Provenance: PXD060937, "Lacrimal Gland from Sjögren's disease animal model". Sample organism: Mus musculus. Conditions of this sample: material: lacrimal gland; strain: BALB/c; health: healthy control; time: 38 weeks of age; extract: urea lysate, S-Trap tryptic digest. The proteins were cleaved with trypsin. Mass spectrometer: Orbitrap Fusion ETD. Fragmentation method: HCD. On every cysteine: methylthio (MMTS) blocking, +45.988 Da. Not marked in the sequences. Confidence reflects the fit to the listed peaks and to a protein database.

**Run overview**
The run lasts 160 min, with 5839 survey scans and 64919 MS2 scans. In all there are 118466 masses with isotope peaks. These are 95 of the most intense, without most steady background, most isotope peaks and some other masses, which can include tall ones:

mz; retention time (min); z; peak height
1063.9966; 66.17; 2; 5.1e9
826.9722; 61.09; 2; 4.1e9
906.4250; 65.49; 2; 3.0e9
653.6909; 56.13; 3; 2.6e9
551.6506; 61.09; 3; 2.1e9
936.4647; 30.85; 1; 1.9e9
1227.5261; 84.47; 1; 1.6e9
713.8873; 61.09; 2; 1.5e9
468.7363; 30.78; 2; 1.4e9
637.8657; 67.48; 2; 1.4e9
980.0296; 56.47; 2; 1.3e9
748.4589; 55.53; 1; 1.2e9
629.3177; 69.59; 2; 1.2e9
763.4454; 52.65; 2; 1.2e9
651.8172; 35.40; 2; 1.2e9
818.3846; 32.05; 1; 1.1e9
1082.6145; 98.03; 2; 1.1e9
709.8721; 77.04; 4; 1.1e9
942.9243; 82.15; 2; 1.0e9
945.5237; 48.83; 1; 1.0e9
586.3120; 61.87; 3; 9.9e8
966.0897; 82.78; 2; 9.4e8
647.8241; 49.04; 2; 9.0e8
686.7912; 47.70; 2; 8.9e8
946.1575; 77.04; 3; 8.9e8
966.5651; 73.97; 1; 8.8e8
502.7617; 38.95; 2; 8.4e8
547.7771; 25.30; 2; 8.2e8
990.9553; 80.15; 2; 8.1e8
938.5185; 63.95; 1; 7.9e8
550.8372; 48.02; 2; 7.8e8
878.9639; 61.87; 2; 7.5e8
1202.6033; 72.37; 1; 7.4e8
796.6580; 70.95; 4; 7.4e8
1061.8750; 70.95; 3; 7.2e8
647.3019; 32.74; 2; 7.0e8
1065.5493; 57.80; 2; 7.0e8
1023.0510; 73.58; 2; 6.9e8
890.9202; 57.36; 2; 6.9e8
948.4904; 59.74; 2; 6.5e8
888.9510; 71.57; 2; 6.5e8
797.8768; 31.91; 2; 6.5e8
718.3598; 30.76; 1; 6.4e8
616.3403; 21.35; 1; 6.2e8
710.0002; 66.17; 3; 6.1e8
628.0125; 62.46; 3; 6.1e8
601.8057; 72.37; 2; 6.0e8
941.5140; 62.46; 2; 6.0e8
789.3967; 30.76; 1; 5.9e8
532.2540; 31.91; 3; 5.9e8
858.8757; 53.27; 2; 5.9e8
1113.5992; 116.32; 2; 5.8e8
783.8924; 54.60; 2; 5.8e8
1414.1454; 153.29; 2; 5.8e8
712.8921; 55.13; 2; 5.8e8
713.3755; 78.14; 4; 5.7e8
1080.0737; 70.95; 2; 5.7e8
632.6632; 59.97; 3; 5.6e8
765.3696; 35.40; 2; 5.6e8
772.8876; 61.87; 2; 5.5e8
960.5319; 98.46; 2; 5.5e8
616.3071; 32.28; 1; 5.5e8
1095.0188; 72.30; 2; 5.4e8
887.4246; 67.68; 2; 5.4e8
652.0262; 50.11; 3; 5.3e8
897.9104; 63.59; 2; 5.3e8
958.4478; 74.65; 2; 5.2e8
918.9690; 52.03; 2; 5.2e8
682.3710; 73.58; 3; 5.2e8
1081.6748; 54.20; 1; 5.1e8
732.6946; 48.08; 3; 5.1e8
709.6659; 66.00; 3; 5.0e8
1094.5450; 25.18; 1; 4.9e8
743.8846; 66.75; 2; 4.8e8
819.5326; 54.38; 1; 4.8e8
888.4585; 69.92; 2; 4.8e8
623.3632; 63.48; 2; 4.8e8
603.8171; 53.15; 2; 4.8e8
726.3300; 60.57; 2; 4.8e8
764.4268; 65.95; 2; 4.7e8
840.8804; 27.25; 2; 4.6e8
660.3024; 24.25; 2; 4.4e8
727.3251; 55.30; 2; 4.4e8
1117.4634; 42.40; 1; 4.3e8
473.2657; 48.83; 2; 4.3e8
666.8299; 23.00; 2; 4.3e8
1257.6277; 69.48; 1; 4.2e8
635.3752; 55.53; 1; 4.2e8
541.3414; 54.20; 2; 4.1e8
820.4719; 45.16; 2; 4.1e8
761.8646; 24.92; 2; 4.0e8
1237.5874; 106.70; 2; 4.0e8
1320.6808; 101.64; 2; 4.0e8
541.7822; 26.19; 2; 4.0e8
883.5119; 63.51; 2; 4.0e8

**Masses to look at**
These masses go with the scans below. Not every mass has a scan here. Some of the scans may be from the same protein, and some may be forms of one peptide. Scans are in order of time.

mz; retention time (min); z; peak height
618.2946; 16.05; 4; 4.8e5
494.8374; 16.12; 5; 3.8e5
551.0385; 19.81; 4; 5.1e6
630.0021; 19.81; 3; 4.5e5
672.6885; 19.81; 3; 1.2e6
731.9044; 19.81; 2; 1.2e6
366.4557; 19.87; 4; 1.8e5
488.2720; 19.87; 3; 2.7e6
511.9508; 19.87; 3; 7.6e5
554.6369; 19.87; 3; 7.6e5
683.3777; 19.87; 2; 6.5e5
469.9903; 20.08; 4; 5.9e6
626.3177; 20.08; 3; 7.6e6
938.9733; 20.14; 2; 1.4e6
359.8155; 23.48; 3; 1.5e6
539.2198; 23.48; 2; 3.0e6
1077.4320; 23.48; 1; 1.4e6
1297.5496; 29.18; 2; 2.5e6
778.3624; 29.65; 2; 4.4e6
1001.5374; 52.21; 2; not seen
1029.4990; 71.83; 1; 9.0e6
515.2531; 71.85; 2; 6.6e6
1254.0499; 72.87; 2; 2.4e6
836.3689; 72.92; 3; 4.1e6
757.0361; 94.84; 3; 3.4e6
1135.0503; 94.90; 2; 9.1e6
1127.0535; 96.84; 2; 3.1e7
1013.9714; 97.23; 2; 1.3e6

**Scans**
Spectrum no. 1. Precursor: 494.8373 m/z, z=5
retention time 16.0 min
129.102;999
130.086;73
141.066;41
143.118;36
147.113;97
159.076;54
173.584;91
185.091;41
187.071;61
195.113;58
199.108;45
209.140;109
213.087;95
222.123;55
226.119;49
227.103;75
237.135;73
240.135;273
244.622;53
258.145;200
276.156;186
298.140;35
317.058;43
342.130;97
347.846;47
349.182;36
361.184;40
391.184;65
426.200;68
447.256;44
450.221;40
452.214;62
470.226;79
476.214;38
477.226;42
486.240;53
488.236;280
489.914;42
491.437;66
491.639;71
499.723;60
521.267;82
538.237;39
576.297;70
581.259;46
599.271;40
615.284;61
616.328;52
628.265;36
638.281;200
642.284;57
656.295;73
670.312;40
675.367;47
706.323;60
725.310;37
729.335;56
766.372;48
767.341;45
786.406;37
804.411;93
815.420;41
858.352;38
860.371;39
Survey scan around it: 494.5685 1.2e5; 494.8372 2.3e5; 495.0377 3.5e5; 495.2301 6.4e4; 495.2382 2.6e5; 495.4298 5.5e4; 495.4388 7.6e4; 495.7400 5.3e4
Fragment matches: 147.11 (y1 +K) | 276.16 (y2 +E) | 391.18 (y3 +N[+0.9840]) | 488.24 (y4 +P) | 244.62 (y4²⁺) | 616.33 (y5 +K) | 815.42 (y7 +AQ) | 521.27 (y9²⁺ +PE) | 347.85 (y9³⁺) | 187.07 (b2 +EG) | 656.30 (b6) | 477.23 (b13³⁺) | 129.10 (y1-H2O) | 130.09 (y1-NH3) | 258.15 (y2-H2O) | 470.23 (y4-H2O) | 576.30 (y10-H2O²⁺) | 426.20 (b4-H2O) | 638.28 (b6-H2O) | 642.28 (b12-H2O²⁺) | 706.32 (b13-H2O²⁺) | 159.08 (a2) | 491.44 (p-NH3⁵⁺) | 298.14 (int(PEA)) | 342.13 (int(PDE)) | 599.27 (int(PDEKE)) | 491.64 (p-NH3⁵⁺ 13C)
Suggested sequence: EGEKPDEKESGDKPEAQKPN[+0.9840]EK
Confidence: 0.90
Source protein: Hypoxia up-regulated protein 1 (Hyou1, Q9JKR6)

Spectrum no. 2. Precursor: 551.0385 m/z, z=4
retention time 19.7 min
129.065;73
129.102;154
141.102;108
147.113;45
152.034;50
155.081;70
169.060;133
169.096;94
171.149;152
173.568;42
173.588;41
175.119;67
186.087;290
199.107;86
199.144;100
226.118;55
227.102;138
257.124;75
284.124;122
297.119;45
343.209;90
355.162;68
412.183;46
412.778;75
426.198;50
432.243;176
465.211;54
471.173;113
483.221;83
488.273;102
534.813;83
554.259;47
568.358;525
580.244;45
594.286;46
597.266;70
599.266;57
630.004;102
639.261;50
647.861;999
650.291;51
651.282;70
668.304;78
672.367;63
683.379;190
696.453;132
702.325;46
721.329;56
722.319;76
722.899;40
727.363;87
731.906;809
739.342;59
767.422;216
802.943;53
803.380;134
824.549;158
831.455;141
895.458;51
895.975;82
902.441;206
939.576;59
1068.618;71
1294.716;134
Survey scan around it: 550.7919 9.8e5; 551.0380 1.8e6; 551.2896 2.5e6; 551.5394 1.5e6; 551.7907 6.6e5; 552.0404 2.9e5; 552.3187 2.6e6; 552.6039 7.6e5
Fragment matches: 175.12 (y1 +R) | 343.21 (y3 +PA) | 568.36 (y5 +PK) | 696.45 (y6 +K) | 824.55 (y7 +K) | 412.78 (y7²⁺) | 939.58 (y8 +D) | 1068.62 (y9 +E) | 534.81 (y9²⁺) | 1294.72 (y11 +PE) | 647.86 (y11²⁺) | 432.24 (y11³⁺) | 683.38 (y12²⁺ +A) | 731.91 (y13²⁺ +P) | 488.27 (y13³⁺) | 767.42 (y14²⁺ +A) | 802.94 (y15²⁺ +A) | 831.46 (y16²⁺ +G) | 895.98 (y17²⁺ +E) | 630.00 (y18³⁺ +P) | 186.09 (b2 +GQ) | 257.12 (b3 +A) | 597.27 (b7) | 668.30 (b8 +A) | 739.34 (b9 +A) | 722.90 (y13-H2O²⁺) | 169.06 (b2-NH3) | 297.12 (b4-NH3) | 580.24 (b7-NH3) | 650.29 (b8-H2O) | 721.33 (b9-H2O) | 722.32 (b9-NH3) | 129.07 (int(AG)) | 141.10 (int(AP-CO)) | 155.08 (int(GP)) | 169.10 (int(AP)) | 199.11 (int(PE-CO)) | 226.12 (int(AGP)) | 227.10 (int(PE)) | 284.12 (int(GPE)) | 355.16 (int(AGPE)) | 426.20 (int(PEGAA)) | 471.17 (int(PEED)) | 599.27 (int(PEEDK)) | 639.26 (int(PAPEED)) | 727.36 (int(PEEDKK))
Suggested sequence: GQAGPEGAAPAPEEDKKPKPAR
Confidence: 0.99
Source protein: Hypoxia up-regulated protein 1 (Hyou1, Q9JKR6)

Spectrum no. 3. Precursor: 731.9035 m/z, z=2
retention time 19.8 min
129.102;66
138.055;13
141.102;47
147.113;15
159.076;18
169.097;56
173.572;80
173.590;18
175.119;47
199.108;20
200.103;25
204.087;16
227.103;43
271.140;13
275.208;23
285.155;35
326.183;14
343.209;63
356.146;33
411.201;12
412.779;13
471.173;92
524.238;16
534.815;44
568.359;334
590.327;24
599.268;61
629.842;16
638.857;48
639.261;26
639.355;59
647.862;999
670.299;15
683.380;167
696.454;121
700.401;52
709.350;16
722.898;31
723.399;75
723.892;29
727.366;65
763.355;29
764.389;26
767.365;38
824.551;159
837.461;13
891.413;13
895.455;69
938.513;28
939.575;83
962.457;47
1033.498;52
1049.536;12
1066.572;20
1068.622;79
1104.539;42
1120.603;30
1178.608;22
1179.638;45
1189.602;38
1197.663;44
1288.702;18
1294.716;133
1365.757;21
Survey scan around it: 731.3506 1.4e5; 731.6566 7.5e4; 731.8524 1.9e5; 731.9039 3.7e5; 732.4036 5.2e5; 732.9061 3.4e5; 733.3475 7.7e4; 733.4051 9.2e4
Against scan 2, this peptide measures about 738.33 Da lighter. Shared peaks include that scan's y7, y7²⁺, y8, y9, y9²⁺, y11, y11²⁺ and y12²⁺.
Fragment matches: 175.12 (y1 +R) | 343.21 (y3 +PA) | 568.36 (y5 +PK) | 696.45 (y6 +K) | 824.55 (y7 +K) | 412.78 (y7²⁺) | 939.58 (y8 +D) | 1068.62 (y9 +E) | 534.82 (y9²⁺) | 1197.66 (y10 +E) | 1294.72 (y11 +P) | 647.86 (y11²⁺) | 1365.76 (y12 +A) | 683.38 (y12²⁺) | 169.10 (b2 +PA) | 524.24 (b5 +PEE) | 639.26 (b6 +D) | 767.37 (b7 +K) | 895.46 (b8 +K) | 1120.60 (b10 +PK) | 1288.70 (b12 +PA) | 326.18 (y3-NH3) | 590.33 (y10-H2O²⁺) | 638.86 (y11-H2O²⁺) | 639.36 (y11-NH3²⁺) | 141.10 (a2) | 722.90 (p-H2O²⁺) | 723.40 (p-NH3²⁺) | 199.11 (int(PE-CO)) | 227.10 (int(PE)) | 356.15 (int(PEE)) | 471.17 (int(PEED)) | 599.27 (int(PEEDK)) | 727.37 (int(PEEDKK))
Suggested sequence: PAPEEDKKPKPAR
Confidence: 0.99
Source protein: Hypoxia up-regulated protein 1 (Hyou1, Q9JKR6)

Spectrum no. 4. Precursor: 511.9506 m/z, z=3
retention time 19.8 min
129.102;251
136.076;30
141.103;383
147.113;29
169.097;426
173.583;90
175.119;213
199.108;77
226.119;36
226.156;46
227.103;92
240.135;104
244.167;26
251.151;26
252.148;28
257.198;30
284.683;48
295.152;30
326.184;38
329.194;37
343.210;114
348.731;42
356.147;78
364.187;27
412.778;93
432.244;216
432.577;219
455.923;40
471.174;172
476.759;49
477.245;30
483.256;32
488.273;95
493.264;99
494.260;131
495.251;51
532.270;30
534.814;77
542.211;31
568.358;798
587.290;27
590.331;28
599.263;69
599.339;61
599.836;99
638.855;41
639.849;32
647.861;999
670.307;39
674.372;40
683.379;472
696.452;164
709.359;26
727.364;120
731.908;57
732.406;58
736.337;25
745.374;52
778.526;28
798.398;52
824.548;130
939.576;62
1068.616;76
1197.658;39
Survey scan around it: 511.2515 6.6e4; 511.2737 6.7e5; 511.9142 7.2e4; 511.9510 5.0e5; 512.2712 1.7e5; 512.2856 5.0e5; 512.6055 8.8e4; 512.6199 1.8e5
Against scan 3, the neutral mass is about 71.04 Da heavier. Shared peaks include that scan's y7, y7²⁺, y8, y9, y9²⁺, y10, y11²⁺ and y12²⁺. Moved by the same mass: that scan's b2 to 240.14 (b3 here).
Fragment matches: 175.12 (y1 +R) | 343.21 (y3 +PA) | 568.36 (y5 +PK) | 284.68 (y5²⁺) | 696.45 (y6 +K) | 348.73 (y6²⁺) | 824.55 (y7 +K) | 412.78 (y7²⁺) | 939.58 (y8 +D) | 1068.62 (y9 +E) | 534.81 (y9²⁺) | 1197.66 (y10 +E) | 599.34 (y10²⁺) | 647.86 (y11²⁺ +P) | 432.24 (y11³⁺) | 683.38 (y12²⁺ +A) | 455.92 (y12³⁺) | 731.91 (y13²⁺ +P) | 488.27 (y13³⁺) | 169.10 (b2 +AP) | 240.14 (b3 +A) | 532.27 (b10²⁺) | 326.18 (y3-NH3) | 590.33 (y10-H2O²⁺) | 638.86 (y11-H2O²⁺) | 674.37 (y12-H2O²⁺) | 141.10 (a2) | 199.11 (int(PE-CO)) | 226.16 (int(KP)) | 227.10 (int(PE)) | 257.20 (int(KK)) | 356.15 (int(PEE)) | 471.17 (int(PEED)) | 727.36 (int(PEEDKK)) | 432.58 (y11³⁺ 13C) | 732.41 (y13²⁺ 13C)
Suggested sequence: APAPEEDKKPKPAR
Confidence: 0.99
Source protein: Hypoxia up-regulated protein 1 (Hyou1, Q9JKR6)

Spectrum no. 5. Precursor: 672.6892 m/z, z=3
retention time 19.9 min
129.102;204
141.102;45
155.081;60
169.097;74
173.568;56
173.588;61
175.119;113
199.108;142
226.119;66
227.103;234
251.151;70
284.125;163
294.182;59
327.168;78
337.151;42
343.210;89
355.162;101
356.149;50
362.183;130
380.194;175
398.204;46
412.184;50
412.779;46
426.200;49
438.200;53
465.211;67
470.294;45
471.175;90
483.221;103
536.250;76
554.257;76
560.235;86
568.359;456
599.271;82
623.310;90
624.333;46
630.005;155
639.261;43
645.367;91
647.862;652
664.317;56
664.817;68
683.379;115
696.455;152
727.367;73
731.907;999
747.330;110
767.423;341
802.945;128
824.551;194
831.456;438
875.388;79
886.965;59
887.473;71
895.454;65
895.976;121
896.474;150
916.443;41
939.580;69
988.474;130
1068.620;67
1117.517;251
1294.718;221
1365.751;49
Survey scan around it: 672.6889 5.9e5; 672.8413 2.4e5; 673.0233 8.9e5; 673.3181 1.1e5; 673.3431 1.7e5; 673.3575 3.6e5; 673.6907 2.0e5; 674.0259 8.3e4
Compared with scan 2, the neutral mass is about 185.08 Da lighter. Recurring here: that scan's y11²⁺, y12²⁺, y13²⁺, y14²⁺, y15²⁺, y16²⁺, y17²⁺ and y18³⁺. Shifted by that mass: scan 2's b7 to 412.18 (b5 here), b8 to 483.22 (b6 here), b9 to 554.26 (b7 here).
Fragment matches: 175.12 (y1 +R) | 343.21 (y3 +PA) | 568.36 (y5 +PK) | 696.46 (y6 +K) | 824.55 (y7 +K) | 412.78 (y7²⁺) | 939.58 (y8 +D) | 470.29 (y8²⁺) | 1068.62 (y9 +E) | 1294.72 (y11 +PE) | 647.86 (y11²⁺) | 1365.75 (y12 +A) | 683.38 (y12²⁺) | 731.91 (y13²⁺ +P) | 767.42 (y14²⁺ +A) | 802.95 (y15²⁺ +A) | 831.46 (y16²⁺ +G) | 895.98 (y17²⁺ +E) | 630.01 (y18³⁺ +P) | 226.12 (b3 +AGP) | 355.16 (b4 +E) | 412.18 (b5 +G) | 483.22 (b6 +A) | 554.26 (b7 +A) | 886.97 (y17-H2O²⁺) | 337.15 (b4-H2O) | 465.21 (b6-H2O) | 536.25 (b7-H2O) | 327.17 (a4) | 141.10 (int(AP-CO)) | 155.08 (int(GP)) | 169.10 (int(AP)) | 199.11 (int(PE-CO)) | 227.10 (int(PE)) | 284.13 (int(GPE)) | 356.15 (int(PEE)) | 426.20 (int(PEGAA)) | 471.18 (int(PEED)) | 599.27 (int(PEEDK)) | 639.26 (int(PAPEED)) | 727.37 (int(PEEDKK)) | 887.47 (y17-H2O²⁺ 13C) | 896.47 (y17²⁺ 13C)
Suggested sequence: AGPEGAAPAPEEDKKPKPAR
Confidence: 0.99
Source protein: Hypoxia up-regulated protein 1 (Hyou1, Q9JKR6)

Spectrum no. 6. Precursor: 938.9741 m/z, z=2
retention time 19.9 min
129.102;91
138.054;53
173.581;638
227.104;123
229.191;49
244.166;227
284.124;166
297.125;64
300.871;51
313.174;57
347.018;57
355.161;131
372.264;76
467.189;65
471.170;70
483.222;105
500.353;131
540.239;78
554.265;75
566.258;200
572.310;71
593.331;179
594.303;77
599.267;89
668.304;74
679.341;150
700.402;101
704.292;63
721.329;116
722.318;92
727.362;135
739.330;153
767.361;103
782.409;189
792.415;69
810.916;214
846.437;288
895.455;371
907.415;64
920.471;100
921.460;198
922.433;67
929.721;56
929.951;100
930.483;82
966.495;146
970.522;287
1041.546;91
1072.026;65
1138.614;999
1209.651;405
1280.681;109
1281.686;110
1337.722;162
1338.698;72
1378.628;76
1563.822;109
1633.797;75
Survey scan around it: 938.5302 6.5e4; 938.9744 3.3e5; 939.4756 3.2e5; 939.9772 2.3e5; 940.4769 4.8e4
Against scan 2, the neutral mass is about 324.19 Da lighter. Shared peaks include scan 2's b8 and b9. Shifted by that mass: that scan's y5 to 244.17 (y2 here), y6 to 372.26 (y3 here), y7 to 500.35 (y4 here), y11 to 970.52 (y8 here).
Fragment matches: 244.17 (y2 +PK) | 372.26 (y3 +K) | 500.35 (y4 +K) | 970.52 (y8) | 1041.55 (y9 +A) | 1138.61 (y10 +P) | 1209.65 (y11 +A) | 1280.68 (y12 +A) | 1337.72 (y13 +G) | 1563.82 (y15 +PE) | 782.41 (y15²⁺) | 810.92 (y16²⁺ +G) | 846.44 (y17²⁺ +A) | 540.24 (b6) | 668.30 (b8 +GA) | 739.33 (b9 +A) | 907.42 (b11 +PA) | 1633.80 (b17) | 129.10 (y1-H2O) | 297.13 (b4-NH3) | 721.33 (b9-H2O) | 722.32 (b9-NH3) | 929.95 (p-H2O²⁺) | 227.10 (int(PE)) | 284.12 (int(GPE)) | 355.16 (int(AGPE)) | 471.17 (int(PEED)) | 599.27 (int(PEEDK)) | 727.36 (int(PEEDKK)) | 1281.69 (y12 13C)
Suggested sequence: GQAGPEGAAPAPEEDKKPK
Confidence: 0.99
Source protein: Hypoxia up-regulated protein 1 (Hyou1, Q9JKR6)

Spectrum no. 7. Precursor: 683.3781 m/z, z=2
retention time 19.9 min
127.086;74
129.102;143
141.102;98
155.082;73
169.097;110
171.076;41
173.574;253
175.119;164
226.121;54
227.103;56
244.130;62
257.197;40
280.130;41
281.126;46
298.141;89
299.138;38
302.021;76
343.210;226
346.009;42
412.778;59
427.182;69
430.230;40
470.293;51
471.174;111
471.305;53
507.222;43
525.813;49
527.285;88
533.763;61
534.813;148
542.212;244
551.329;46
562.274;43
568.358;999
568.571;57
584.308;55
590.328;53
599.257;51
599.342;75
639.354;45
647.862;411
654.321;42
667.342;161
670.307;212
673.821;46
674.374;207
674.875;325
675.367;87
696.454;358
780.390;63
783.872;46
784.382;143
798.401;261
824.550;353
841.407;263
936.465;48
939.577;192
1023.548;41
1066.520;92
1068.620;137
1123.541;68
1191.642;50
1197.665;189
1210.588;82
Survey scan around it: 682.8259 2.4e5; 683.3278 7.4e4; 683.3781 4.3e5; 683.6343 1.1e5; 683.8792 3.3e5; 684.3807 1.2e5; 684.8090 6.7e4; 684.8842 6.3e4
Against scan 3, the neutral mass is about 97.05 Da lighter. The peaks in common include that scan's y6, y7, y7²⁺, y8, y9, y9²⁺, y10 and y11²⁺. Moved by the same mass: that scan's b5 to 427.18 (b4 here), b6 to 542.21 (b5 here), b7 to 670.31 (b6 here), b8 to 798.40 (b7 here), b10 to 1023.55 (b9 here).
Fragment matches: 175.12 (y1 +R) | 343.21 (y3 +PA) | 471.31 (y4 +K) | 568.36 (y5 +P) | 696.45 (y6 +K) | 824.55 (y7 +K) | 412.78 (y7²⁺) | 939.58 (y8 +D) | 470.29 (y8²⁺) | 1068.62 (y9 +E) | 534.81 (y9²⁺) | 1197.67 (y10 +E) | 647.86 (y11²⁺ +P) | 169.10 (b2 +AP) | 298.14 (b3 +E) | 427.18 (b4 +E) | 542.21 (b5 +D) | 670.31 (b6 +K) | 798.40 (b7 +K) | 1023.55 (b9 +PK) | 1191.64 (b11 +PA) | 551.33 (y5-NH3) | 525.81 (y9-H2O²⁺) | 590.33 (y10-H2O²⁺) | 639.35 (y11-NH3²⁺) | 280.13 (b3-H2O) | 780.39 (b7-H2O) | 141.10 (a2) | 674.37 (p-H2O²⁺) | 227.10 (int(PE)) | 244.13 (int(DK)) | 257.20 (int(KK)) | 471.17 (int(PEED)) | 674.88 (p-H2O²⁺ 13C)
Suggested sequence: APEEDKKPKPAR
Confidence: 0.99
Source protein: Hypoxia up-regulated protein 1 (Hyou1, Q9JKR6)

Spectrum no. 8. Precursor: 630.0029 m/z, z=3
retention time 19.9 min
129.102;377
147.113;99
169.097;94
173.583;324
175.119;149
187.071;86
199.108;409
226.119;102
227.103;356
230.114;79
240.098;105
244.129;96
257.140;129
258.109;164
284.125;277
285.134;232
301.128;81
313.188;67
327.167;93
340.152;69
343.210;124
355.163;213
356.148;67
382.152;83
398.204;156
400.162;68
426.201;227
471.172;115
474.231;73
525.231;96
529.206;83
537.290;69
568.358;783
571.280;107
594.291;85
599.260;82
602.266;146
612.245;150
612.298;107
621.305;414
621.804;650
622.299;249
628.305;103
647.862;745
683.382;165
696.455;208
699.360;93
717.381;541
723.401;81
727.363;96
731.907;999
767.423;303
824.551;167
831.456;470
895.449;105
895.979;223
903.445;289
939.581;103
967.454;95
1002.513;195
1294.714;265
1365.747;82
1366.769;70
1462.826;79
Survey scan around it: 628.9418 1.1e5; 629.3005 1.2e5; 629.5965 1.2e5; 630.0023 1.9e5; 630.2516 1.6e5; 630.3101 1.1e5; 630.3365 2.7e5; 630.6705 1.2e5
Relative to scan 5, the neutral mass is about 128.06 Da lighter. The two peak together, so the shorter may have broken off the longer in the ion source. Recurring here: that scan's y11, y11²⁺, y12, y12²⁺, y13²⁺, y14²⁺, y16²⁺ and y17²⁺. Moved by the same mass: that scan's b4 to 227.10 (b2 here), b5 to 284.13 (b3 here), b6 to 355.16 (b4 here), b7 to 426.20 (b5 here).
Fragment matches: 175.12 (y1 +R) | 343.21 (y3 +PA) | 568.36 (y5 +PK) | 696.46 (y6 +K) | 824.55 (y7 +K) | 939.58 (y8 +D) | 1294.71 (y11 +PEE) | 647.86 (y11²⁺) | 1365.75 (y12 +A) | 683.38 (y12²⁺) | 731.91 (y13²⁺ +P) | 767.42 (y14²⁺ +A) | 831.46 (y16²⁺ +GA) | 895.98 (y17²⁺ +E) | 227.10 (b2 +PE) | 284.13 (b3 +G) | 355.16 (b4 +A) | 426.20 (b5 +A) | 594.29 (b7 +PA) | 723.40 (y13-NH3²⁺) | 199.11 (a2) | 327.17 (a4) | 398.20 (a5) | 169.10 (int(AP)) | 187.07 (int(EG)) | 240.10 (int(EGA-H2O)) | 244.13 (int(DK)) | 258.11 (int(EGA)) | 356.15 (int(PEE)) | 471.17 (int(PEED)) | 727.36 (int(PEEDKK))
Suggested sequence: PEGAAPAPEEDKKPKPAR
Confidence: 0.99
Source protein: Hypoxia up-regulated protein 1 (Hyou1, Q9JKR6)

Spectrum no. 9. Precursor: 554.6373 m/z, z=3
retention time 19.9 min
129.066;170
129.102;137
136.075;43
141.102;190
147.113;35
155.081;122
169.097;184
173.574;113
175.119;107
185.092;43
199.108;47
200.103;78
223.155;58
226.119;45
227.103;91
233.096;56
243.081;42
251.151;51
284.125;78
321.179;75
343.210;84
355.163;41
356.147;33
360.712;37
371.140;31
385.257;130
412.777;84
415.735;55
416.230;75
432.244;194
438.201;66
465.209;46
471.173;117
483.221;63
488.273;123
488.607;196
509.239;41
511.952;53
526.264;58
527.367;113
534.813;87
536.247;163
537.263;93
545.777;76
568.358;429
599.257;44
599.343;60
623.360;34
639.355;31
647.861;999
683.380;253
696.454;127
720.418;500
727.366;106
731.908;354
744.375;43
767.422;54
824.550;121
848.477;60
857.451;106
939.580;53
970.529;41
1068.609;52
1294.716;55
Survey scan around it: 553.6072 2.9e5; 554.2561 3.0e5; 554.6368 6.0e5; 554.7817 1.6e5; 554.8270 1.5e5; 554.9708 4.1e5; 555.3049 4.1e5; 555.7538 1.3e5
Against scan 4, this peptide measures about 128.06 Da heavier. The two peak together, so the shorter may have broken off the longer in the ion source. Shared peaks include that scan's y8, y9, y9²⁺, y10²⁺, y11²⁺, y12²⁺, y13²⁺ and y13³⁺.
Fragment matches: 175.12 (y1 +R) | 343.21 (y3 +PA) | 568.36 (y5 +PK) | 696.45 (y6 +K) | 824.55 (y7 +K) | 412.78 (y7²⁺) | 939.58 (y8 +D) | 1068.61 (y9 +E) | 534.81 (y9²⁺) | 599.34 (y10²⁺ +E) | 1294.72 (y11 +P) | 647.86 (y11²⁺) | 683.38 (y12²⁺ +A) | 731.91 (y13²⁺ +P) | 488.27 (y13³⁺) | 767.42 (y14²⁺ +A) | 511.95 (y14³⁺) | 129.07 (b2 +GA) | 200.10 (b3 +A) | 639.36 (y11-NH3²⁺) | 141.10 (int(AP-CO)) | 169.10 (int(AP)) | 199.11 (int(PE-CO)) | 227.10 (int(PE)) | 356.15 (int(PEE)) | 471.17 (int(PEED)) | 727.37 (int(PEEDKK)) | 488.61 (y13³⁺ 13C)
Suggested sequence: GAAPAPEEDKKPKPAR
Confidence: 0.99
Source protein: Hypoxia up-regulated protein 1 (Hyou1, Q9JKR6)

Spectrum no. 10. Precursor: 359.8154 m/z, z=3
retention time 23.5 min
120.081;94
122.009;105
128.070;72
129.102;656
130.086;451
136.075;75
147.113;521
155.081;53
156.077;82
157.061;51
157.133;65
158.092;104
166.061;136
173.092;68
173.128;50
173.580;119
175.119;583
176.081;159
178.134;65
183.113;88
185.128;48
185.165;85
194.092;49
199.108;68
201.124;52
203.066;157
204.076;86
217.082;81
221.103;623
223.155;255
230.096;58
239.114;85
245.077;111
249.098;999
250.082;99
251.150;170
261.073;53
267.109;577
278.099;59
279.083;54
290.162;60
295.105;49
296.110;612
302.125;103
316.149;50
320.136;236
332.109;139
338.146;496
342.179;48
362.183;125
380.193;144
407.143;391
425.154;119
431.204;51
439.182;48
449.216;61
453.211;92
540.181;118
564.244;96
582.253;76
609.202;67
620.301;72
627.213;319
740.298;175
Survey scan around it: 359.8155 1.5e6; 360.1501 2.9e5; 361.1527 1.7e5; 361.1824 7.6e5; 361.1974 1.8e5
Fragment matches: 147.11 (y1 +K) | 296.11 (y2 +C) | 425.15 (y3 +E) | 540.18 (y4 +D) | 627.21 (y5 +S) | 740.30 (y6 +I) | 439.18 (y7²⁺ +H) | 338.15 (b3 +AEH) | 129.10 (y1-H2O) | 130.09 (y1-NH3) | 278.10 (y2-H2O) | 279.08 (y2-NH3) | 407.14 (y3-H2O) | 204.08 (y3-H2O²⁺) | 609.20 (y5-H2O) | 320.14 (b3-H2O) | 173.09 (a2) | 316.15 (int(ISD)) | 332.11 (int(SDE)) | 362.18 (int(EHI-H2O)) | 380.19 (int(EHI)) | 453.21 (int(HISD))
Suggested sequence: AEHISDECK
Confidence: 0.99
Source protein: Large ribosomal subunit protein uL3 (Rpl3, P27659)

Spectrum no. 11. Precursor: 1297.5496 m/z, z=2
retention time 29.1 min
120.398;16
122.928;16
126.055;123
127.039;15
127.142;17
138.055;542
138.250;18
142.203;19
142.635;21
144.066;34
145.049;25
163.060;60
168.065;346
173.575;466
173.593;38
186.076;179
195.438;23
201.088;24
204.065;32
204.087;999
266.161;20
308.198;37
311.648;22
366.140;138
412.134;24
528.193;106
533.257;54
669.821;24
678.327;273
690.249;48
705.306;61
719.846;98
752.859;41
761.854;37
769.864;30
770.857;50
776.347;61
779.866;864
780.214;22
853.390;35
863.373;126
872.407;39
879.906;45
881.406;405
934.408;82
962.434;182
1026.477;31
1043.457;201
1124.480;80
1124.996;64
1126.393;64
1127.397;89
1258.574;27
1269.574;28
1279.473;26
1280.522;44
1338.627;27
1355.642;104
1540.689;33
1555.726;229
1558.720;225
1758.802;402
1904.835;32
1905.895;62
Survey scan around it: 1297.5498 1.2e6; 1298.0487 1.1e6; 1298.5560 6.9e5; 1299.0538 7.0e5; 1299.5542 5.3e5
Fragment matches: 533.26 (y4) | 705.31 (y6 +GD) | 776.35 (y7 +A) | 863.37 (y8 +S) | 934.41 (y9 +A) | 1355.64 (y13) | 678.33 (y13²⁺) | 201.09 (b2 +AE) | 1338.63 (y13-NH3) | 669.82 (y13-NH3²⁺) | 138.06 (HexNAc fragment) | 144.07 (HexNAc fragment) | 168.07 (HexNAc-2H2O) | 186.08 (HexNAc-H2O) | 204.09 (HexNAc) | 366.14 (HexHexNAc) | 528.19 (Hex2HexNAc) | 879.91 (Y1²⁺) | 1555.73 (Y0) | 1758.80 (Y1) | 308.20 (int(PPL))
Suggested sequence: AEPPLN[+1038.3751]ASAGDQEEK
Confidence: 0.90
Source protein: Hypoxia up-regulated protein 1 (Hyou1, Q9JKR6)

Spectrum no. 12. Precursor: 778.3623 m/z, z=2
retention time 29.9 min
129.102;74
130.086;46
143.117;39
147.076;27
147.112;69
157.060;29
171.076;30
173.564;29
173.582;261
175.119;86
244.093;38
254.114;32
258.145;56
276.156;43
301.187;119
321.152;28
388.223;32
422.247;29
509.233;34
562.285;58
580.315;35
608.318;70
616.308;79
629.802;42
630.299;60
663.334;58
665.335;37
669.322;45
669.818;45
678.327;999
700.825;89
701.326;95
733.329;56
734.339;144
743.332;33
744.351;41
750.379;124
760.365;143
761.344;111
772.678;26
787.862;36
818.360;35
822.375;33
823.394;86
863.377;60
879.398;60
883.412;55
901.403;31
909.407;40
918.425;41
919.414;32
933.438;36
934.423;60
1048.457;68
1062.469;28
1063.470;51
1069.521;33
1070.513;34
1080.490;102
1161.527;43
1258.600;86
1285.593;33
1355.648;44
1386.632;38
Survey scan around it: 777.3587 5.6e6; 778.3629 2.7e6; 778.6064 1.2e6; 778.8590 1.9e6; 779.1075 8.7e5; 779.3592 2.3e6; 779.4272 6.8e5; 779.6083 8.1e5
Fragment matches: 147.11 (y1 +K) | 276.16 (y2 +E) | 863.38 (y8) | 934.42 (y9 +A) | 1048.46 (y10 +N) | 1258.60 (y12 +PL) | 629.80 (y12²⁺) | 1355.65 (y13 +P) | 678.33 (y13²⁺) | 129.10 (y1-H2O) | 130.09 (y1-NH3) | 258.15 (y2-H2O) | 669.32 (y13-H2O²⁺) | 669.82 (y13-NH3²⁺) | 734.34 (y14-NH3²⁺) | 244.09 (int(AGD)) | 630.30 (y12²⁺ 13C)
Suggested sequence: AEPPLNASAGDQEEK
Confidence: 0.99
Source protein: Hypoxia up-regulated protein 1 (Hyou1, Q9JKR6)

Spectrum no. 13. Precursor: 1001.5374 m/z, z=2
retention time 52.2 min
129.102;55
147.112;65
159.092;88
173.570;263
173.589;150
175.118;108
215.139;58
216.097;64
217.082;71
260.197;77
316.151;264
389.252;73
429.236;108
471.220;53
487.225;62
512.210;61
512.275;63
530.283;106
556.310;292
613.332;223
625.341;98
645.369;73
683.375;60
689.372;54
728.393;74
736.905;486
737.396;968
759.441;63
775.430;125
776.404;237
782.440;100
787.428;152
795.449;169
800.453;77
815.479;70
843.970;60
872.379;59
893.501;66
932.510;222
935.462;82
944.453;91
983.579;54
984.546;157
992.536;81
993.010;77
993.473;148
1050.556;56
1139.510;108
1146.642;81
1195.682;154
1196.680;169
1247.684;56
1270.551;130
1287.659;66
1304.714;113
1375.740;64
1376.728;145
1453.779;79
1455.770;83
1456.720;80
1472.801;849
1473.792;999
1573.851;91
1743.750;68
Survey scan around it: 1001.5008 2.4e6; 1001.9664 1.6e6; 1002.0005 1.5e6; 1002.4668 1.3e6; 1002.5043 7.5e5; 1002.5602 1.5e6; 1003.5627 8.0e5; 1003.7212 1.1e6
Fragment matches: 175.12 (y1 +R) | 625.34 (y5) | 795.45 (y7 +GL) | 932.51 (y8 +H) | 1146.64 (y10 +TI) | 1247.68 (y11 +T) | 1304.71 (y12 +G) | 1375.74 (y13 +A) | 1472.80 (y14 +P) | 736.91 (y14²⁺) | 1573.85 (y15 +T) | 787.43 (y15²⁺) | 843.97 (y16²⁺ +L) | 893.50 (y17²⁺ +V) | 217.08 (b2 +TD) | 316.15 (b3 +V) | 429.24 (b4 +L) | 530.28 (b5 +T) | 689.37 (b14²⁺) | 1455.77 (y14-NH3) | 728.39 (y14-NH3²⁺) | 512.28 (b5-H2O) | 992.54 (p-H2O²⁺) | 215.14 (int(LT)) | 1473.79 (y14 13C)
Suggested sequence: TDVLTPAGTTIHGLHALER
Confidence: 0.99
Source protein: Pyrroline-5-carboxylate reductase 3 (Pycr3, Q9DCC4)

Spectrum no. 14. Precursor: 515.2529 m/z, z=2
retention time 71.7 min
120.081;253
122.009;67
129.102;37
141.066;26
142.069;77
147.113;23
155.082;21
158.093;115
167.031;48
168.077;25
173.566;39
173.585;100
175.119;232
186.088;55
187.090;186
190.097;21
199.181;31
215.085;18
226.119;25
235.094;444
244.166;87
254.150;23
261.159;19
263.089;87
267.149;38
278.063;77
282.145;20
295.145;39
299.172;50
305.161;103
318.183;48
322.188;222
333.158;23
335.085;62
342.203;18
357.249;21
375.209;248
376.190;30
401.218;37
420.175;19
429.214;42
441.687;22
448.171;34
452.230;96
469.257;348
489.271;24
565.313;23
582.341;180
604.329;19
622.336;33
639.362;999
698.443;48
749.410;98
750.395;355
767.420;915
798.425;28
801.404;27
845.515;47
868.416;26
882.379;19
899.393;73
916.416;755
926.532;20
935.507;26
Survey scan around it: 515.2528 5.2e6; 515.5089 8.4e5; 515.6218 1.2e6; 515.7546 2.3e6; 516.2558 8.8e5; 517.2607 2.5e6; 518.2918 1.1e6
Fragment matches: 175.12 (y1 +R) | 322.19 (y2 +F) | 469.26 (y3 +F) | 582.34 (y4 +L) | 639.36 (y5 +G) | 767.42 (y6 +Q) | 916.42 (y7 +C) | 263.09 (b2 +LC) | 448.17 (b4 +QG) | 158.09 (y1-NH3) | 305.16 (y2-NH3) | 452.23 (y3-NH3) | 565.31 (y4-NH3) | 622.34 (y5-NH3) | 750.40 (y6-NH3) | 899.39 (y7-NH3) | 235.09 (a2) | 420.18 (a4) | 186.09 (int(QG)) | 261.16 (int(LF)) | 267.15 (int(FF-CO)) | 278.06 (int(CQ)) | 295.15 (int(FF)) | 299.17 (int(QGL)) | 318.18 (int(GLF)) | 335.09 (int(CQG)) | 120.08 (immonium F)
Suggested sequence: LCQGLFFR
Confidence: 0.99
Source protein: Hypoxia up-regulated protein 1 (Hyou1, Q9JKR6)

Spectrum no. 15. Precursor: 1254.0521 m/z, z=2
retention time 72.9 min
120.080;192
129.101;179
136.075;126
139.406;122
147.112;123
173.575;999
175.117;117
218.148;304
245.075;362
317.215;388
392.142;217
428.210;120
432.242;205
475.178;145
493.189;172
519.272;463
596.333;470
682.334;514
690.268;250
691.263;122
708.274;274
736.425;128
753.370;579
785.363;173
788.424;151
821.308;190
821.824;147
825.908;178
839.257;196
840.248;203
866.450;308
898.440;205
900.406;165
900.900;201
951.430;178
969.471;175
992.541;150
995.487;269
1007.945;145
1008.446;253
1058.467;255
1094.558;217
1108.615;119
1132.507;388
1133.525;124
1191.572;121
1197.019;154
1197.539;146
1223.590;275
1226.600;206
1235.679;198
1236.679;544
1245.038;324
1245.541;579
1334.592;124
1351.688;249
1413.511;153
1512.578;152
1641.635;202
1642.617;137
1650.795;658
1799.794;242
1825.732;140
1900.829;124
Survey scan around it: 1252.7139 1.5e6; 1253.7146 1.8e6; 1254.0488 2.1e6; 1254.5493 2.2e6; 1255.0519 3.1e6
Fragment matches: 147.11 (y1 +K) | 218.15 (y2 +A) | 317.22 (y3 +V) | 432.24 (y4 +D) | 519.27 (y5 +S) | 682.33 (y6 +Y) | 753.37 (y7 +A) | 866.45 (y8 +I) | 995.49 (y9 +E) | 1094.56 (y10 +V) | 1223.59 (y11 +E) | 1351.69 (y12 +K) | 1650.80 (y15 +PSD) | 825.91 (y15²⁺) | 1799.79 (y16 +C) | 900.41 (y16²⁺) | 1900.83 (y17 +T) | 1007.95 (y18²⁺ +N) | 1058.47 (y19²⁺ +T) | 245.08 (b2 +DE) | 392.14 (b3 +F) | 493.19 (b4 +T) | 708.27 (b6 +NT) | 1413.51 (b12) | 1512.58 (b13 +V) | 1641.64 (b14 +E) | 821.31 (b14²⁺) | 1825.73 (b16 +IA) | 129.10 (y1-H2O) | 475.18 (b4-H2O) | 690.27 (b6-H2O) | 691.26 (b6-NH3) | 839.26 (b7-H2O) | 840.25 (b7-NH3) | 1245.04 (p-H2O²⁺) | 1245.54 (p-NH3²⁺) | 428.21 (int(PSDK)) | 120.08 (immonium F) | 136.08 (immonium Y) | 900.90 (y16²⁺ 13C) | 1008.45 (y18²⁺ 13C)
Suggested sequence: DEFTNTCPSDKEVEIAYSDVAK
Confidence: 0.99
Source protein: Chloride intracellular channel protein 4 (Clic4, Q9QYB1)

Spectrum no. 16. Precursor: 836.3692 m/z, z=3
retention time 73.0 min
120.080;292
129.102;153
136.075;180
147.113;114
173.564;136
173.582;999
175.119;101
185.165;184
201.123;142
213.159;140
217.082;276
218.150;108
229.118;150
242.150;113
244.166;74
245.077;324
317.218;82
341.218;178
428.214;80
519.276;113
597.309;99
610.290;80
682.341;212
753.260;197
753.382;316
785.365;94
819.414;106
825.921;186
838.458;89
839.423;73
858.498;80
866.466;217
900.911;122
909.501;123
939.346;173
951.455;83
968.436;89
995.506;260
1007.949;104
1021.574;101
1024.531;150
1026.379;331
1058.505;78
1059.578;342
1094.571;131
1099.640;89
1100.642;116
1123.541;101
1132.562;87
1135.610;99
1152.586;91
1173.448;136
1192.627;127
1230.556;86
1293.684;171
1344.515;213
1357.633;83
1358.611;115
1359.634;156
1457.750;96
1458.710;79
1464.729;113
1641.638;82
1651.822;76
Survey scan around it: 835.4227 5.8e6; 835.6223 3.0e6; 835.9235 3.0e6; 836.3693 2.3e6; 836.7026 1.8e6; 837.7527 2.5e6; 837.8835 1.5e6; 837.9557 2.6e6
The same neutral mass as scan 15, at another charge and at about the same time. Shared peaks include that scan's y5, y6, y7, y8, y9, y10, y15²⁺ and y18²⁺.
Fragment matches: 147.11 (y1 +K) | 218.15 (y2 +A) | 317.22 (y3 +V) | 519.28 (y5 +SD) | 682.34 (y6 +Y) | 753.38 (y7 +A) | 866.47 (y8 +I) | 995.51 (y9 +E) | 1094.57 (y10 +V) | 825.92 (y15²⁺) | 1007.95 (y18²⁺ +NTC) | 245.08 (b2 +DE) | 1641.64 (b14) | 129.10 (y1-H2O) | 201.12 (y2-NH3) | 217.08 (a2) | 428.21 (int(PSDK)) | 120.08 (immonium F) | 136.08 (immonium Y)
Suggested sequence: DEFTNTCPSDKEVEIAYSDVAK
Confidence: 0.99
Source protein: Chloride intracellular channel protein 4 (Clic4, Q9QYB1)

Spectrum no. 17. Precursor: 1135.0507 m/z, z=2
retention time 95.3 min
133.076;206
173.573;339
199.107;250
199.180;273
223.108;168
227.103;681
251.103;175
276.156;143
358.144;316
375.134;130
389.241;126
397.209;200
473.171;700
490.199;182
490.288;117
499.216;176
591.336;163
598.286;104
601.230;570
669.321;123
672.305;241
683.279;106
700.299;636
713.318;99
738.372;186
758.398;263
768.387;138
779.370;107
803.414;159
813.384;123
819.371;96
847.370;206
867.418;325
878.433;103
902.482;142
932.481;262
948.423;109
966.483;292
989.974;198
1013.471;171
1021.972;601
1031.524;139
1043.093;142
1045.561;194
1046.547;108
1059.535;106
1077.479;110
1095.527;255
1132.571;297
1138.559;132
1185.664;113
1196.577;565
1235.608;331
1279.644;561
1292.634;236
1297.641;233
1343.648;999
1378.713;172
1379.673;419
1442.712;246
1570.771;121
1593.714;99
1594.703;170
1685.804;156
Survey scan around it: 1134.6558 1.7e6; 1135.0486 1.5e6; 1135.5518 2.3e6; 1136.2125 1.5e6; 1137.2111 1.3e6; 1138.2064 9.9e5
Fragment matches: 276.16 (y2 +EK) | 389.24 (y3 +L) | 490.29 (y4 +T) | 591.34 (y5 +T) | 738.37 (y6 +M[+15.9949]) | 867.42 (y7 +E) | 966.48 (y8 +V) | 1095.53 (y9 +E) | 1196.58 (y10 +T) | 1343.65 (y11 +F) | 1442.71 (y12 +V) | 1570.77 (y13 +Q) | 1685.80 (y14 +D) | 1021.97 (y17²⁺ +PEM) | 803.41 (y7-CH4SO) | 902.48 (y8-CH4SO) | 1031.52 (y9-CH4SO) | 1132.57 (y10-CH4SO) | 1279.64 (y11-CH4SO) | 1378.71 (y12-CH4SO) | 989.97 (y17-CH4SO²⁺) | 199.18 (a2) | 358.14 (int(PEM)) | 375.13 (int(MDQ)) | 473.17 (int(PEMD)) | 601.23 (int(PEMDQ)) | 700.30 (int(PEMDQV))
Suggested sequence: LIPEMDQVFTEVEM[+15.9949]TTLEK
Confidence: 0.99
Source protein: Hypoxia up-regulated protein 1 (Hyou1, Q9JKR6)

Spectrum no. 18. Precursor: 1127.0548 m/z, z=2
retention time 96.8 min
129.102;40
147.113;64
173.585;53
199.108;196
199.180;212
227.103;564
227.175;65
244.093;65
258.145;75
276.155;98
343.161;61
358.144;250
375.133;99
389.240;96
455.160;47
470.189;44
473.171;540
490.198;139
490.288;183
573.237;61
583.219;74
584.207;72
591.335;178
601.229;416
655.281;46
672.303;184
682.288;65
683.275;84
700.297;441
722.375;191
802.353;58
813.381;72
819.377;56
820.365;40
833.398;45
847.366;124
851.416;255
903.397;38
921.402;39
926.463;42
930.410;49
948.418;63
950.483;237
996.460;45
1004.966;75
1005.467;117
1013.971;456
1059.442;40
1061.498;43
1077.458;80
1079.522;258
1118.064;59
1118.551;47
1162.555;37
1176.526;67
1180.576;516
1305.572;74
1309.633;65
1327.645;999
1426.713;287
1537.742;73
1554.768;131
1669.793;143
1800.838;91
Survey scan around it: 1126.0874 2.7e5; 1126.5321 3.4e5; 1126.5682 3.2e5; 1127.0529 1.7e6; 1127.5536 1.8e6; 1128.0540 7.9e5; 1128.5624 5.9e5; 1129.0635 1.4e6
Against scan 17, this peptide measures about 15.99 Da lighter. The peaks in common include that scan's y2, y3, y4 and y5. Shifted by that mass: scan 17's y6 to 722.38, y7 to 851.42, y8 to 950.48, y9 to 1079.52, y10 to 1180.58.
Fragment matches: 147.11 (y1 +K) | 276.16 (y2 +E) | 389.24 (y3 +L) | 490.29 (y4 +T) | 591.34 (y5 +T) | 722.38 (y6 +M) | 851.42 (y7 +E) | 950.48 (y8 +V) | 1079.52 (y9 +E) | 1180.58 (y10 +T) | 1327.65 (y11 +F) | 1426.71 (y12 +V) | 1554.77 (y13 +Q) | 1669.79 (y14 +D) | 1800.84 (y15 +M) | 1013.97 (y17²⁺ +PE) | 227.18 (b2 +LI) | 926.46 (b8) | 129.10 (y1-H2O) | 258.15 (y2-H2O) | 1162.56 (y10-H2O) | 1309.63 (y11-H2O) | 1537.74 (y13-NH3) | 1004.97 (y17-H2O²⁺) | 199.18 (a2) | 1118.55 (p-NH3²⁺) | 199.11 (int(PE-CO)) | 227.10 (int(PE)) | 244.09 (int(DQ)) | 343.16 (int(DQV)) | 358.14 (int(PEM)) | 375.13 (int(MDQ)) | 473.17 (int(PEMD)) | 601.23 (int(PEMDQ)) | 700.30 (int(PEMDQV)) | 1005.47 (y17-H2O²⁺ 13C)
Suggested sequence: LIPEMDQVFTEVEMTTLEK
Confidence: 0.99
Source protein: Hypoxia up-regulated protein 1 (Hyou1, Q9JKR6)

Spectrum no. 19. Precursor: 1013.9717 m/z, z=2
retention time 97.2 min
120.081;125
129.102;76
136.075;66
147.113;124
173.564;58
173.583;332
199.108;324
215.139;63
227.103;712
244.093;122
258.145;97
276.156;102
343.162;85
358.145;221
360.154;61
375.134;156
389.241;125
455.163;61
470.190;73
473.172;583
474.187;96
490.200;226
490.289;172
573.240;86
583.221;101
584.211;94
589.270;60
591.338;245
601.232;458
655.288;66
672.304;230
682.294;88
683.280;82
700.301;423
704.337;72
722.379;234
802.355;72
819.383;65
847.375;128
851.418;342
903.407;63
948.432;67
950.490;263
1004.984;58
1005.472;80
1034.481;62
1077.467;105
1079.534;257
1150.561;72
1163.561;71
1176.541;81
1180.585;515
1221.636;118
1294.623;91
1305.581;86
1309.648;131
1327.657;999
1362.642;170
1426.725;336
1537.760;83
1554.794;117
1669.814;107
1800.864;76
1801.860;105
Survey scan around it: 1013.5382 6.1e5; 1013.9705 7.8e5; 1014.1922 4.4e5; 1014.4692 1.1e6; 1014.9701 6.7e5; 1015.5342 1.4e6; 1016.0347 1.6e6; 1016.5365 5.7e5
Relative to scan 18, this peptide measures about 226.17 Da lighter. Shared peaks include that scan's y8, y9, y10, y11, y12, y13, y14 and y15. Moved by the same mass: scan 18's b8 to 700.30 (b6 here).
Fragment matches: 147.11 (y1 +K) | 276.16 (y2 +E) | 389.24 (y3 +L) | 490.29 (y4 +T) | 591.34 (y5 +T) | 722.38 (y6 +M) | 851.42 (y7 +E) | 950.49 (y8 +V) | 1079.53 (y9 +E) | 1180.59 (y10 +T) | 1327.66 (y11 +F) | 1426.73 (y12 +V) | 1554.79 (y13 +Q) | 1669.81 (y14 +D) | 1800.86 (y15 +M) | 227.10 (b2 +PE) | 358.15 (b3 +M) | 473.17 (b4 +D) | 601.23 (b5 +Q) | 700.30 (b6 +V) | 847.38 (b7 +F) | 948.43 (b8 +T) | 1077.47 (b9 +E) | 1176.54 (b10 +V) | 1305.58 (b11 +E) | 129.10 (y1-H2O) | 258.15 (y2-H2O) | 1163.56 (y10-NH3) | 1309.65 (y11-H2O) | 1537.76 (y13-NH3) | 455.16 (b4-H2O) | 583.22 (b5-H2O) | 584.21 (b5-NH3) | 682.29 (b6-H2O) | 683.28 (b6-NH3) | 199.11 (a2) | 573.24 (a5) | 672.30 (a6) | 1004.98 (p-H2O²⁺) | 1005.47 (p-NH3²⁺) | 215.14 (int(TL)) | 244.09 (int(DQ)) | 343.16 (int(DQV)) | 375.13 (int(MDQ)) | 120.08 (immonium F) | 1801.86 (y15 13C)
Suggested sequence: PEMDQVFTEVEMTTLEK
Confidence: 0.99
Source protein: Hypoxia up-regulated protein 1 (Hyou1, Q9JKR6)

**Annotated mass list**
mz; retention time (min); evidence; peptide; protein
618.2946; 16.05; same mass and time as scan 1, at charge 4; EGEKPDEKESGDKPEAQKPN[+0.9840]EK; Hyou1
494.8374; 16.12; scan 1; EGEKPDEKESGDKPEAQKPN[+0.9840]EK; Hyou1
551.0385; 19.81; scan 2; GQAGPEGAAPAPEEDKKPKPAR; Hyou1
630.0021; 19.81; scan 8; PEGAAPAPEEDKKPKPAR; Hyou1
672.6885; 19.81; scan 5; AGPEGAAPAPEEDKKPKPAR; Hyou1
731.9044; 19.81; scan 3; PAPEEDKKPKPAR; Hyou1
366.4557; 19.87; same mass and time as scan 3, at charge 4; PAPEEDKKPKPAR; Hyou1
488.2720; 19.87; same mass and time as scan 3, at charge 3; PAPEEDKKPKPAR; Hyou1
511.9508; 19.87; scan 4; APAPEEDKKPKPAR; Hyou1
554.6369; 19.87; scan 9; GAAPAPEEDKKPKPAR; Hyou1
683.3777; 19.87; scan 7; APEEDKKPKPAR; Hyou1
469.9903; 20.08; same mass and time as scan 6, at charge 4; GQAGPEGAAPAPEEDKKPK; Hyou1
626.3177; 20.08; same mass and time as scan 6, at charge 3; GQAGPEGAAPAPEEDKKPK; Hyou1
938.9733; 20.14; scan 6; GQAGPEGAAPAPEEDKKPK; Hyou1
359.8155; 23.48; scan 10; AEHISDECK; Rpl3
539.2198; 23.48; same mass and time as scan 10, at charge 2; AEHISDECK; Rpl3
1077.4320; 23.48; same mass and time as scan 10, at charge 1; AEHISDECK; Rpl3
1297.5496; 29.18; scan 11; AEPPLN[+1038.3751]ASAGDQEEK; Hyou1
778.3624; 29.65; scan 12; AEPPLNASAGDQEEK; Hyou1
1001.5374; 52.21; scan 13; TDVLTPAGTTIHGLHALER; Pycr3
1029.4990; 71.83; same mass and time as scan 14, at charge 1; LCQGLFFR; Hyou1
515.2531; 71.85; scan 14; LCQGLFFR; Hyou1
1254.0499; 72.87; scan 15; DEFTNTCPSDKEVEIAYSDVAK; Clic4
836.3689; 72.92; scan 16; DEFTNTCPSDKEVEIAYSDVAK; Clic4
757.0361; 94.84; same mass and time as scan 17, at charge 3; LIPEMDQVFTEVEM[+15.9949]TTLEK; Hyou1
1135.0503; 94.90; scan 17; LIPEMDQVFTEVEM[+15.9949]TTLEK; Hyou1
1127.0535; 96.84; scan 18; LIPEMDQVFTEVEMTTLEK; Hyou1
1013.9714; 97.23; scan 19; PEMDQVFTEVEMTTLEK; Hyou1

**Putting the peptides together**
- Scans 1, 2, 3, 4, 5, 6, 7, 8, 9, 11, 12, 14, 17, 18 and 19: 13 peptides of Hypoxia up-regulated protein 1 (Hyou1, Q9JKR6). These scans cover residues 648-691, 804-811, 841-859 and 926-940 of its 999 residues.